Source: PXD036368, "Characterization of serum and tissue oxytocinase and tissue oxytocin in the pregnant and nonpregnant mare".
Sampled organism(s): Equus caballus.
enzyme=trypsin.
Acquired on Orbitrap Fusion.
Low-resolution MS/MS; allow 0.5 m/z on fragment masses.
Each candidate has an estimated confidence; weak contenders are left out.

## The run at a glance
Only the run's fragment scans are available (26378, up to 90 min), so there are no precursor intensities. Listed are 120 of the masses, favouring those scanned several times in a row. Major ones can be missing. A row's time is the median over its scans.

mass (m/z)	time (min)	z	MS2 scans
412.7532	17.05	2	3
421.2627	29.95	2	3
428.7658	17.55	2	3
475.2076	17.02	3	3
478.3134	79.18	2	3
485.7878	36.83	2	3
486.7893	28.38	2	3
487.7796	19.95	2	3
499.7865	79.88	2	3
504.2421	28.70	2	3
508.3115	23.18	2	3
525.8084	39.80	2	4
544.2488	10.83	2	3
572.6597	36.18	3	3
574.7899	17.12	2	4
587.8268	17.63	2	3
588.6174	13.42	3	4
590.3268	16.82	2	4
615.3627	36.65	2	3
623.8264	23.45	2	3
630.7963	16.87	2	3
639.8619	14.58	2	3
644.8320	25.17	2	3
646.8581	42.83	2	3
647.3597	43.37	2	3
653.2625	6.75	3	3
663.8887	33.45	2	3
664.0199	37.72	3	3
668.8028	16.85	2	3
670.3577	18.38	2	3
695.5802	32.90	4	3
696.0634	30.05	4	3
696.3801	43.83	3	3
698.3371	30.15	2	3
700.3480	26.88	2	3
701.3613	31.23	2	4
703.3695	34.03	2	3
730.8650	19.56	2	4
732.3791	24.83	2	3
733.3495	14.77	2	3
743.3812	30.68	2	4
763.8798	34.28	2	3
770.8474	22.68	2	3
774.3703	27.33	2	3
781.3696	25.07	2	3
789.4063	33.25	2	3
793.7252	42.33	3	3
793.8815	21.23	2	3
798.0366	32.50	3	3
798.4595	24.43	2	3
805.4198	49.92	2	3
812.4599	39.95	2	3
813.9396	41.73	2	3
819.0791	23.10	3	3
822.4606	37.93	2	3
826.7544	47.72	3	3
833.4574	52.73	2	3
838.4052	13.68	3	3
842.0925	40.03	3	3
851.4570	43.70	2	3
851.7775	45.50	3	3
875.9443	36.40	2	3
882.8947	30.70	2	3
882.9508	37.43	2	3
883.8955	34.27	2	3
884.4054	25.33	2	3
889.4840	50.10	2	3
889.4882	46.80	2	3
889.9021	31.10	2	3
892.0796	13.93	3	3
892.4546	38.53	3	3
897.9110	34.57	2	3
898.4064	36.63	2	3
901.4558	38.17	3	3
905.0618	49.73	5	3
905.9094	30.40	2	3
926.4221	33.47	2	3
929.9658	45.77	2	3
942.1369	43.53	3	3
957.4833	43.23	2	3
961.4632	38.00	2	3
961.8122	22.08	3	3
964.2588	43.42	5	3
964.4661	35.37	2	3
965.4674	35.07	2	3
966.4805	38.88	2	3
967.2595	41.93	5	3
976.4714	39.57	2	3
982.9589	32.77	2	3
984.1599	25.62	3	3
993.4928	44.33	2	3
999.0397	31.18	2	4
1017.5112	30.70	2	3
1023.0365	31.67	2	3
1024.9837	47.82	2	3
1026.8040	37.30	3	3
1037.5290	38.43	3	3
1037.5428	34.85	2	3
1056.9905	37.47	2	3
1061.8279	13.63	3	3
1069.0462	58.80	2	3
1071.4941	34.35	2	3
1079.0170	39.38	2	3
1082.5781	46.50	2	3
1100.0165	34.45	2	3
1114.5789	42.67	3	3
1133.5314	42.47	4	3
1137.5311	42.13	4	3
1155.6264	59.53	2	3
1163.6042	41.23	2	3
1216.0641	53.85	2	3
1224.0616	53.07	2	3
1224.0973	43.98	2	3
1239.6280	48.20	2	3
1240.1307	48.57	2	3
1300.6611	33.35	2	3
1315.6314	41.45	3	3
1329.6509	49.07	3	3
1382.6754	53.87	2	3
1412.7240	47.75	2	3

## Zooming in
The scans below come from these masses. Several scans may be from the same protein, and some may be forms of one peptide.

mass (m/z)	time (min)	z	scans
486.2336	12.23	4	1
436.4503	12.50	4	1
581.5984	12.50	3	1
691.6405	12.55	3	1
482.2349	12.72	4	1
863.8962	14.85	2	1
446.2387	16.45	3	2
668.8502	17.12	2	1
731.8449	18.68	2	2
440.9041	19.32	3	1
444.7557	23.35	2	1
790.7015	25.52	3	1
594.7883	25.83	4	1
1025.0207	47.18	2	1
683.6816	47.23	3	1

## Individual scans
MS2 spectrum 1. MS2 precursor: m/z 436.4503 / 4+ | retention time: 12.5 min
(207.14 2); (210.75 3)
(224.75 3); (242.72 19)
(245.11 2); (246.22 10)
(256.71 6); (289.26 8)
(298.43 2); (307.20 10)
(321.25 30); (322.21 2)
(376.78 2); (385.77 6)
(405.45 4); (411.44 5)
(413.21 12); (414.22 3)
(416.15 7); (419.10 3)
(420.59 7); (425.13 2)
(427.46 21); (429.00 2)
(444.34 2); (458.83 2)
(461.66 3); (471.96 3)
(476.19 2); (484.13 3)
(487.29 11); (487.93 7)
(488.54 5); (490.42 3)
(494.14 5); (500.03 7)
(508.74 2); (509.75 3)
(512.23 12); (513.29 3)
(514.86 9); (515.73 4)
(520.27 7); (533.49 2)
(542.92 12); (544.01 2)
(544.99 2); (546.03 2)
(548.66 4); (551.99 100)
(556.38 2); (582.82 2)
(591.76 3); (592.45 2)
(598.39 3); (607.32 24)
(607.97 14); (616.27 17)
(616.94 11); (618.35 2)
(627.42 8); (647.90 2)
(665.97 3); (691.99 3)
Explained peaks: 246.22 is y2; 490.42 is y4; 487.29 is y9++; 551.99 is y10++; 616.27 is y11++; 665.97 is y12++; 413.21 is b4; 512.23 is b5; 321.25 is b6++; 627.42 is b12++; 542.92 is y10-H2O++; 607.32 is y11-H2O++; 513.29 is b5 13C
Sequence: GHAM(ox)VEEGHFAAEDVK
Assignment confidence: 99%
Other contenders: none

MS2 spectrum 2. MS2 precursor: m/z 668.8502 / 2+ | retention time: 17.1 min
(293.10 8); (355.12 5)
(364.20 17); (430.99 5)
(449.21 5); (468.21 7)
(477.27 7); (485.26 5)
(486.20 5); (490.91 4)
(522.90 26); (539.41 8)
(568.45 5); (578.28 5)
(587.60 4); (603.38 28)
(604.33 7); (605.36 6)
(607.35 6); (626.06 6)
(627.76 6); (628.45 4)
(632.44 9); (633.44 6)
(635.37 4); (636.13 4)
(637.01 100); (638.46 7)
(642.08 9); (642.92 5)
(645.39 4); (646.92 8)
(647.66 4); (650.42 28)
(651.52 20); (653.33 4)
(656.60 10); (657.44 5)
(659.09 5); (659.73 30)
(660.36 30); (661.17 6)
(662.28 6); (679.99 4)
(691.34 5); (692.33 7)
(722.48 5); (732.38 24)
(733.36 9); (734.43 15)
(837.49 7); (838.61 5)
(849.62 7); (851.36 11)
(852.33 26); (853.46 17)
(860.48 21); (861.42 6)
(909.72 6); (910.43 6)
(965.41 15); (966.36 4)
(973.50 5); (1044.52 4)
Explained peaks: 603.38 is y5; 732.38 is y6; 860.48 is y7; 973.50 is y8; 1044.52 is y9; 522.90 is y9++; 293.10 is b2; 364.20 is b3; 477.27 is b4; 605.36 is b5; 734.43 is b6; 449.21 is a4; 659.73 is prec-H2O++; 604.33 is y5 13C; 733.36 is y6 13C; 861.42 is y7 13C
Sequence: YEALKEPM(ox)IAR
Assignment confidence: 99%
Other contenders: none

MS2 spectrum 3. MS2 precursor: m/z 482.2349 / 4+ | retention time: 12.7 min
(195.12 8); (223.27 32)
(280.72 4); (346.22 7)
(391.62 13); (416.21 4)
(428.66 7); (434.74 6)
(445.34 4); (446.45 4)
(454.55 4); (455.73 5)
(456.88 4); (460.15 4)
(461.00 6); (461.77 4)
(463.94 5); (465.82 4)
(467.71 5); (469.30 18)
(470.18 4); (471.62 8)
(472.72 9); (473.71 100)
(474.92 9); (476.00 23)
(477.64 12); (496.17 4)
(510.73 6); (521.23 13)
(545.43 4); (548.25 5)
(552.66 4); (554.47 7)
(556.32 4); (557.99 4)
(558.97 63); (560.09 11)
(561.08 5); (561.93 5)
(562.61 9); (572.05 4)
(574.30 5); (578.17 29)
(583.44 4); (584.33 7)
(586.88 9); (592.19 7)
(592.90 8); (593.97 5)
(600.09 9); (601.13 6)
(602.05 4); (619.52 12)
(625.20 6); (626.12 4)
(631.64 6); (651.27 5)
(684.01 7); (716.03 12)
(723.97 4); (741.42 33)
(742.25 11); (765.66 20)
Explained peaks: 346.22 is y3; 445.34 is y4; 223.27 is y4++; 586.88 is y11++; 391.62 is y11+++; 716.03 is y13++; 765.66 is y14++; 195.12 is b2; 496.17 is b5; 625.20 is b6; 619.52 is b12++; 741.42 is b14++
Sequence: GHAMVEEGHFAAEDVKAK
Assignment confidence: 99%
Other contenders: none

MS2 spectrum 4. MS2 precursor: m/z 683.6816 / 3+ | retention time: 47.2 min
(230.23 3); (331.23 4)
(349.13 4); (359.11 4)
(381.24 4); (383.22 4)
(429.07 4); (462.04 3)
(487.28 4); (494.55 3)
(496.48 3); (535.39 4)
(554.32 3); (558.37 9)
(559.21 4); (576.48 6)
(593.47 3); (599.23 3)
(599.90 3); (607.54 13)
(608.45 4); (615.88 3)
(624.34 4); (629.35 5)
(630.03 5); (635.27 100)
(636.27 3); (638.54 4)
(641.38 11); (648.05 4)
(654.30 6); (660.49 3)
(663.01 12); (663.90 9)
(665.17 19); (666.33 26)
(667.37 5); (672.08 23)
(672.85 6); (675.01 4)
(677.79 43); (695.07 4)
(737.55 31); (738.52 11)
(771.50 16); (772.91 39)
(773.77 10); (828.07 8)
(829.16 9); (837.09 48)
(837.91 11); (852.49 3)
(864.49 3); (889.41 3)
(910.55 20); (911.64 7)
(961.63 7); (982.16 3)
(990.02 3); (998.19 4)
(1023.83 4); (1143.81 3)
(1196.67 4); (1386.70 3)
Explained peaks: 383.22 is y3; 496.48 is y4; 535.39 is y9++; 772.91 is y13++; 837.09 is y14++; 910.55 is y15++; 607.54 is y15+++; 641.38 is y16+++; 230.23 is b3; 852.49 is b8; 828.07 is y14-H2O++; 635.27 is y16-H2O+++; 359.11 is b4-H2O; 487.28 is b5-H2O; 558.37 is y14+++ or b6-H2O; 737.55 is y6 or y12++; 677.79 is prec-H2O+++
Sequence: AGTFQAFEQFGQQLLAHR
Assignment confidence: 99%
Other contenders: none

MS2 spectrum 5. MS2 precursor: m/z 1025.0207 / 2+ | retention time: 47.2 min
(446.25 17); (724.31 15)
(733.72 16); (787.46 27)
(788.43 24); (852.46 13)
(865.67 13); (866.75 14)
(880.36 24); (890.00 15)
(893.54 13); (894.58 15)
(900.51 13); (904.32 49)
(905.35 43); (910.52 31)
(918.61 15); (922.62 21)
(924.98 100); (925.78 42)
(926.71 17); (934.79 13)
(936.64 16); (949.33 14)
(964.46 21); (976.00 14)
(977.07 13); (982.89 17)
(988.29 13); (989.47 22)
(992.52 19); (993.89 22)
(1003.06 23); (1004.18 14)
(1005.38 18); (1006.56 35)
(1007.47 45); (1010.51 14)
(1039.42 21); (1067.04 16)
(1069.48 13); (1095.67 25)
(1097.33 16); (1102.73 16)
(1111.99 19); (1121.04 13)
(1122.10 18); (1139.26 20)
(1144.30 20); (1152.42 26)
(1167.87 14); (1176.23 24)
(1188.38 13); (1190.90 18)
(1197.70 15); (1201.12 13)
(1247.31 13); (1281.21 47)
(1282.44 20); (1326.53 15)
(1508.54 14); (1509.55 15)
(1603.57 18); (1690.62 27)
Explained peaks: 865.67 is y7; 922.62 is y8; 1069.48 is y9; 1197.70 is y10; 1326.53 is y11; 910.52 is y15++; 989.47 is y17++; 852.46 is b8; 904.32 is y8-H2O
Sequence: AGTFQAFEQFGQQLLAHR
Assignment confidence: 90%
Other contenders: none

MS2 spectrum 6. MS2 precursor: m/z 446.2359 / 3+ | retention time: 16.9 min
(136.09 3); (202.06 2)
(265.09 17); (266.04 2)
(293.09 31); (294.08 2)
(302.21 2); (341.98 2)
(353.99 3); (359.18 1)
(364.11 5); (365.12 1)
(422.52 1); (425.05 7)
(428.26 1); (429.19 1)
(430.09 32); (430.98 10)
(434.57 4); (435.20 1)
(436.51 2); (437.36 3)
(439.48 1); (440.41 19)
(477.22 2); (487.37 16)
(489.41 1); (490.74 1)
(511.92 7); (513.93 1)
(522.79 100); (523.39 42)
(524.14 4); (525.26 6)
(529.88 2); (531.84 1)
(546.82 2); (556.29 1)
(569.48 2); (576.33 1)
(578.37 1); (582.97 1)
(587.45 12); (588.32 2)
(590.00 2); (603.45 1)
The same neutral mass as scan 2, in a different charge state and at about the same time. The peaks in common include scan 2's b2, b3 and y9++.
Explained peaks: 487.37 is y8++; 522.79 is y9++; 587.45 is y10++; 293.09 is b2; 364.11 is b3; 265.09 is a2; 440.41 is prec-H2O+++; 365.12 is b3 13C
Sequence: YEALKEPM(ox)IAR
Assignment confidence: 99%
Other contenders: none

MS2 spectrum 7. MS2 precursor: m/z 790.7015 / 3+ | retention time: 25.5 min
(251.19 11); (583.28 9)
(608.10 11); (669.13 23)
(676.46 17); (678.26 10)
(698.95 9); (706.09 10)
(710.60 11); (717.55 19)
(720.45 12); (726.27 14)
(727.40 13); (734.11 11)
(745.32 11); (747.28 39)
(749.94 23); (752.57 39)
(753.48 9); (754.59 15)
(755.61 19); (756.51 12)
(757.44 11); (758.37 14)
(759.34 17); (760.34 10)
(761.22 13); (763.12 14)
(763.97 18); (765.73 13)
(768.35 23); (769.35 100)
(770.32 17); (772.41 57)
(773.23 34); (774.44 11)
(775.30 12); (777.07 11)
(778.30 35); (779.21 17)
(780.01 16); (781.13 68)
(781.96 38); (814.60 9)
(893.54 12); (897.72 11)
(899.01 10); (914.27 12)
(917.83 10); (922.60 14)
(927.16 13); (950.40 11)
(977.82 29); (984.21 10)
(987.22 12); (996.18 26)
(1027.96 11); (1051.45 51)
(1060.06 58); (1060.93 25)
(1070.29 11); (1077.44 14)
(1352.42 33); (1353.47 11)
Explained peaks: 922.60 is y14++; 996.18 is y15++; 1060.06 is y16++; 251.19 is b2; 726.27 is b11++; 927.16 is b14++; 698.95 is b16+++; 772.41 is y6-H2O; 917.83 is b14-H2O++; 773.23 is y6-H2O 13C
Sequence: LHQFFRDM(ox)DDEESWIKEK at M+1
Assignment confidence: 35%
Other contenders: another sequence or form 65%

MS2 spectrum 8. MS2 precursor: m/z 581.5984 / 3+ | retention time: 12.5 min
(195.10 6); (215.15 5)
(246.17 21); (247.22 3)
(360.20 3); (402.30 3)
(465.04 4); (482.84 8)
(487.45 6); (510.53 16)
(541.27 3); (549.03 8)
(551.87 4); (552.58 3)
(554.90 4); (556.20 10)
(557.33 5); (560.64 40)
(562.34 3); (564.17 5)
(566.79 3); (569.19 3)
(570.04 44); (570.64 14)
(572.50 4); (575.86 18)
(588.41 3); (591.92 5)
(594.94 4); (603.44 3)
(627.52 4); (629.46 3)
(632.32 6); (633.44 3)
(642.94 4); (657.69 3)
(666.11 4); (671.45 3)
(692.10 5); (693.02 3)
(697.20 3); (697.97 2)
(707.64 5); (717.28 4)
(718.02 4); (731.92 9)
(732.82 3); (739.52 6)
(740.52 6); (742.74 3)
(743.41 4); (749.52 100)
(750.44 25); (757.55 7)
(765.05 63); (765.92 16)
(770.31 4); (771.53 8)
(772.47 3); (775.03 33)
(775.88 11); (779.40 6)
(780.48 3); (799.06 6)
Explained peaks: 246.17 is y2; 632.32 is y6; 779.40 is y7; 775.03 is y14++; 195.10 is b2; 770.31 is b7; 556.20 is b10++; 749.52 is b14++; 575.86 is prec-H2O+++; 633.44 is y6 13C; 780.48 is y7 13C
Sequence: GHAM(ox)VEEGHFAAEDVK
Assignment confidence: 99%
Other contenders: none

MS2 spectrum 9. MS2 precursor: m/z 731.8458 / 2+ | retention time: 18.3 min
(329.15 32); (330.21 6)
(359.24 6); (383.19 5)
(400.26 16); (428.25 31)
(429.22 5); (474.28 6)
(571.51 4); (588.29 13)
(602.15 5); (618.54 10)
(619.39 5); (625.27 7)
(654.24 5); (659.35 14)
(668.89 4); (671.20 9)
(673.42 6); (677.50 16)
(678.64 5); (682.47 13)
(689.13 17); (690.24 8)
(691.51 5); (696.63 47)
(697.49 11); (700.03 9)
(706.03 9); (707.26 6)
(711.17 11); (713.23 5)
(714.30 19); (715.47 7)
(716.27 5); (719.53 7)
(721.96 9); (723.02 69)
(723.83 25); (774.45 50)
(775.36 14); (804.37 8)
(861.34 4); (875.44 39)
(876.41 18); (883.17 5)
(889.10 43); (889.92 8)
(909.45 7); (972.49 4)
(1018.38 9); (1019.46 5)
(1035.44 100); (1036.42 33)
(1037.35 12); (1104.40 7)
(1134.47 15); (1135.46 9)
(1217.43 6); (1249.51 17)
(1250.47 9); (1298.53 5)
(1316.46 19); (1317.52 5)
Explained peaks: 359.24 is y3; 474.28 is y4; 602.15 is y5; 659.35 is y6; 774.45 is y7; 875.44 is y8; 1035.44 is y9; 1134.47 is y10; 1249.51 is y11; 625.27 is y11++; 682.47 is y12++; 329.15 is b3; 428.25 is b4; 588.29 is b5; 689.13 is b6; 804.37 is b7; 861.34 is b8; 1104.40 is b10; 1217.43 is b11; 1316.46 is b12; 1018.38 is y9-NH3; 671.20 is b6-H2O; 972.49 is b9-NH3; 1298.53 is b12-H2O; 400.26 is a4; 723.02 is prec-H2O++; 429.22 is b4 13C; 690.24 is b6 13C; 775.36 is y7 13C; 876.41 is y8 13C; 1019.46 is y9-NH3 13C; 1036.42 is y9 13C; 1135.46 is y10 13C; 1250.47 is y11 13C; 1317.52 is b12 13C
Sequence: VNDVC(cam)TN(deam)GQDLVK
Assignment confidence: 99%
Other contenders: none

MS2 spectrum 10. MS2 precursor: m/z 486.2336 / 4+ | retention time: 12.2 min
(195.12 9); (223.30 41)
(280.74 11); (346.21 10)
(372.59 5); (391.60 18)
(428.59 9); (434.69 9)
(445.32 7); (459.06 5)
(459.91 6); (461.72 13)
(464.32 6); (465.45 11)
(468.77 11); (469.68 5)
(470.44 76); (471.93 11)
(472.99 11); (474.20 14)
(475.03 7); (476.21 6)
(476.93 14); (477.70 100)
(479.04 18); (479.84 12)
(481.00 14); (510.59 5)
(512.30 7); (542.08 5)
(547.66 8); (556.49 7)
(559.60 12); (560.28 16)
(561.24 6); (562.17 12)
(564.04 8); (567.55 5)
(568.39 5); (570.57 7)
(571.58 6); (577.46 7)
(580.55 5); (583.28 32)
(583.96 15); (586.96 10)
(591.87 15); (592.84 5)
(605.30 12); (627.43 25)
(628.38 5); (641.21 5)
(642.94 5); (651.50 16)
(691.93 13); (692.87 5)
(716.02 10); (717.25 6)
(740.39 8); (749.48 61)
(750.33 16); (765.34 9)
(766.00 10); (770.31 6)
Against scan 3, the neutral mass is about 15.99 Da heavier. Shared peaks include that scan's b2, y3, y4, y4++, y11++, y13++ and y14++. Moved by the same mass, divided by the ion's charge: that scan's b5 to 512.30, b6 to 641.21, b12++ to 627.43, b14++ to 749.48.
Explained peaks: 346.21 is y3; 445.32 is y4; 223.30 is y4++; 560.28 is y5; 280.74 is y5++; 586.96 is y11++; 651.50 is y12++; 716.02 is y13++; 477.70 is y13+++; 765.34 is y14++; 195.12 is b2; 512.30 is b5; 641.21 is b6; 770.31 is b7; 591.87 is b11++; 627.43 is b12++; 691.93 is b13++; 461.72 is b13+++; 749.48 is b14++; 561.24 is y5 13C
Sequence: GHAM(ox)VEEGHFAAEDVKAK
Assignment confidence: 99%
Other contenders: none

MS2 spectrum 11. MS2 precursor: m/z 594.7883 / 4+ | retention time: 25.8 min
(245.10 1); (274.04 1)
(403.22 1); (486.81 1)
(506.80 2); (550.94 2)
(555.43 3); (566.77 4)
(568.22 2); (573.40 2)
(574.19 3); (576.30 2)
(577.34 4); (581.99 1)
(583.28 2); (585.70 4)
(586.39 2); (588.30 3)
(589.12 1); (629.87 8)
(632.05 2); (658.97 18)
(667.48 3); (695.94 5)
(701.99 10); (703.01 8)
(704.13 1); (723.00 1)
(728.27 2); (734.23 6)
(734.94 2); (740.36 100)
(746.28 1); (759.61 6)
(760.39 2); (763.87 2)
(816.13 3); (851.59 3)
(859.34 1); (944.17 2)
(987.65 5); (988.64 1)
Explained peaks: 632.05 is y11++; 667.48 is y12++; 759.61 is y14++; 816.13 is y15++; 851.59 is y16++; 629.87 is y18+++; 987.65 is y19++; 701.99 is y20+++; 740.36 is y21+++; 586.39 is b13++; 577.34 is b13-H2O++; 658.97 is y19+++ or y12-NH3++
Sequence: SADESGQALLAAGHYASDEVKEK
Assignment confidence: 99%
Other contenders: none

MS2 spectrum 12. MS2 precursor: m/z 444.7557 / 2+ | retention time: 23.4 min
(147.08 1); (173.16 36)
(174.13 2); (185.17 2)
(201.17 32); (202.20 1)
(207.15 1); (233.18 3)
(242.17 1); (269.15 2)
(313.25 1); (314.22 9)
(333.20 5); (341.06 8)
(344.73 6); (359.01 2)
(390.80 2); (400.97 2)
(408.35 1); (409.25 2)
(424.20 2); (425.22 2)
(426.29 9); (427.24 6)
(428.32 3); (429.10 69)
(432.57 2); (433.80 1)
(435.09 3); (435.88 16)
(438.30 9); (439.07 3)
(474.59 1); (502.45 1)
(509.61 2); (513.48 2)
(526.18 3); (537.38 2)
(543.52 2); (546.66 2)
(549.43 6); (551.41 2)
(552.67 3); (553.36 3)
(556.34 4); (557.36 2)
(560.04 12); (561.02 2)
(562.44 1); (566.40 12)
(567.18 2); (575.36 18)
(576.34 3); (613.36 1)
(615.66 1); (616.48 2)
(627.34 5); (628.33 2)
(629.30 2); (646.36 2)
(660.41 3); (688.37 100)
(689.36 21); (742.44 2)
Explained peaks: 333.20 is y3; 575.36 is y5; 688.37 is y6; 344.73 is y6++; 201.17 is b2; 314.22 is b3; 556.34 is b5; 173.16 is a2; 435.88 is prec-H2O++; 576.34 is y5 13C; 689.36 is y6 13C
Sequence: SLLELGEK
Assignment confidence: 98%
Other contenders: none

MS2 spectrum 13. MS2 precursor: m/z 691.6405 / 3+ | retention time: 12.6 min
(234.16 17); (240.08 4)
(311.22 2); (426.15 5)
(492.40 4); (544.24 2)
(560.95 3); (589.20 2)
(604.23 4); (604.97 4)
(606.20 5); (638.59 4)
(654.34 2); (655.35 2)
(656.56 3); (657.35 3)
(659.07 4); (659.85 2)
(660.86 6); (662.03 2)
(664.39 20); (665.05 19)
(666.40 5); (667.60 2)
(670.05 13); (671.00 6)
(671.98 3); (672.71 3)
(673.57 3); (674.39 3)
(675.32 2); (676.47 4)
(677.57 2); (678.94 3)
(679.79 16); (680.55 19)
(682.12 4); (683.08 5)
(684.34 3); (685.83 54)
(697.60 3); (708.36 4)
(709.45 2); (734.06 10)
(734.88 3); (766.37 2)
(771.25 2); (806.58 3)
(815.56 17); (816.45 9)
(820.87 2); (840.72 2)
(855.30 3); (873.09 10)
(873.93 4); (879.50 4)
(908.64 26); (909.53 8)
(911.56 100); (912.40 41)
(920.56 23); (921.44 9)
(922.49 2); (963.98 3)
Explained peaks: 234.16 is y2; 708.36 is y6; 492.40 is y8++; 560.95 is y9++; 734.06 is y12++; 815.56 is y13++; 873.09 is y14++; 908.64 is y15++; 920.56 is b15++; 240.08 is b2-H2O; 426.15 is b4-H2O; 589.20 is b5-H2O; 911.56 is b15-H2O++; 685.83 is prec-H2O+++; 709.45 is y6 13C
Sequence: EQADYC(cam)VSHM(ox)KPYVDSK
Assignment confidence: 99%
Other contenders: none

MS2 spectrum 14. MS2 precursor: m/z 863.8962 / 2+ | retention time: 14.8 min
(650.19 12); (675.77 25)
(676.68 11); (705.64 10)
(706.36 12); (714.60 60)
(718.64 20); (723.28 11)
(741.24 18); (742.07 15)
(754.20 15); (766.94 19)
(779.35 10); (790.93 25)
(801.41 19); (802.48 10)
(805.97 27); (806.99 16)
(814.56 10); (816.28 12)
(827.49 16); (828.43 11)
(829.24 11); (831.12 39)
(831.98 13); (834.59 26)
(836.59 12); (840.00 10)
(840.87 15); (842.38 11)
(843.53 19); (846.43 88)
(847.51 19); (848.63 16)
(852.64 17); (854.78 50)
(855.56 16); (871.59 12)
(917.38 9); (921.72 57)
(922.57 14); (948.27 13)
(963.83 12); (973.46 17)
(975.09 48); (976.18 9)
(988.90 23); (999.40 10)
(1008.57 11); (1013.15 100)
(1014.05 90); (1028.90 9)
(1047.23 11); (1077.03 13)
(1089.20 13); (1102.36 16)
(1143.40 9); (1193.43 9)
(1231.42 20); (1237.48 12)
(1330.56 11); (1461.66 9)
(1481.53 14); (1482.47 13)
Against scan 8, this peptide measures about 16.00 Da lighter. The peaks in common include scan 8's y7. Moved by the same mass, divided by the ion's charge: scan 8's b7 to 754.20, y14++ to 766.94.
Explained peaks: 779.35 is y7; 973.46 is y9; 1102.36 is y10; 1231.42 is y11; 1330.56 is y12; 1461.66 is y13; 766.94 is y14++; 754.20 is b7; 948.27 is b9; 1237.48 is b12; 1481.53 is b14; 854.78 is prec-H2O++; 1482.47 is b14 13C
Sequence: GHAMVEEGHFAAEDVK
Assignment confidence: 99%
Other contenders: none

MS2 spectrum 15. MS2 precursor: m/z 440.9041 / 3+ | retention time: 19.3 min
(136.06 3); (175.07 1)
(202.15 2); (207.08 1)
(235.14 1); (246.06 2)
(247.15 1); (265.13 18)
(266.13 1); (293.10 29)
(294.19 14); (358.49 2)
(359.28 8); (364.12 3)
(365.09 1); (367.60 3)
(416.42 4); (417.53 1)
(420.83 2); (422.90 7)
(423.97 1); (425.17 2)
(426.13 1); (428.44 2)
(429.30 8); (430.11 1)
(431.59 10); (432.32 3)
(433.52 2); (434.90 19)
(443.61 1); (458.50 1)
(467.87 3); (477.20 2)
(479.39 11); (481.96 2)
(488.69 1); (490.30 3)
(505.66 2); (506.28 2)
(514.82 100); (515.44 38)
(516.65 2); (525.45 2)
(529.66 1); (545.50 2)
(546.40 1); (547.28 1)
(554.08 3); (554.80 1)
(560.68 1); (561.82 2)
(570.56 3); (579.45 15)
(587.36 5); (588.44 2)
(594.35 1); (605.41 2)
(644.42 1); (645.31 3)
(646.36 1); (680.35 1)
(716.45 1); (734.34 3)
Relative to scan 2, the neutral mass is about 16.00 Da lighter. Recurring here: scan 2's b2, b3 and b6. Shifted by that mass, divided by the ion's charge: scan 2's y9++ to 514.82.
Explained peaks: 359.28 is y3; 490.30 is y4; 422.90 is y7++; 479.39 is y8++; 514.82 is y9++; 579.45 is y10++; 293.10 is b2; 364.12 is b3; 734.34 is b6; 367.60 is b6++; 416.42 is b7++; 481.96 is b8++; 265.13 is a2; 434.90 is prec-H2O+++
Sequence: YEALKEPMIAR
Assignment confidence: 99%
Other contenders: none

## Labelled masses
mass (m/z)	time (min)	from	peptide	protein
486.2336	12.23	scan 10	GHAM(ox)VEEGHFAAEDVKAK	SPTAN1
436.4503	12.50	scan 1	GHAM(ox)VEEGHFAAEDVK	SPTAN1
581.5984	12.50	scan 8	GHAM(ox)VEEGHFAAEDVK	SPTAN1
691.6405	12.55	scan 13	EQADYC(cam)VSHM(ox)KPYVDSK	SPTAN1
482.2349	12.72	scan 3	GHAMVEEGHFAAEDVKAK	SPTAN1
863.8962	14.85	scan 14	GHAMVEEGHFAAEDVK	SPTAN1
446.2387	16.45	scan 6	YEALKEPM(ox)IAR	SPTAN1
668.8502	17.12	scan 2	YEALKEPM(ox)IAR	SPTAN1
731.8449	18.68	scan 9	VNDVC(cam)TN(deam)GQDLVK	SPTAN1
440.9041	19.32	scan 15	YEALKEPMIAR	SPTAN1
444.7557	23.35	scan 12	SLLELGEK	SPTAN1
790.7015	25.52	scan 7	LHQFFRDM(ox)DDEESWIKEK at M+1 (only a guess)	SPTAN1, if the peptide is right
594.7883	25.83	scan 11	SADESGQALLAAGHYASDEVKEK	SPTAN1
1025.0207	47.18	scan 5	AGTFQAFEQFGQQLLAHR	SPTAN1
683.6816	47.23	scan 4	AGTFQAFEQFGQQLLAHR	SPTAN1

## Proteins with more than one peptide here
- Scans 1, 2, 3, 4, 5, 6, 8, 9, 10, 11, 12, 13, 14 and 15: 8 peptides of Spectrin alpha chain, non-erythrocytic 1 (SPTAN1, A0A3Q2GZL9). These scans cover residues 431-453, 778-788, 859-876, 1087-1094, 1404-1421, 1943-1955 and 2453-2469 of its 2489 residues. Scan 7 may belong here too.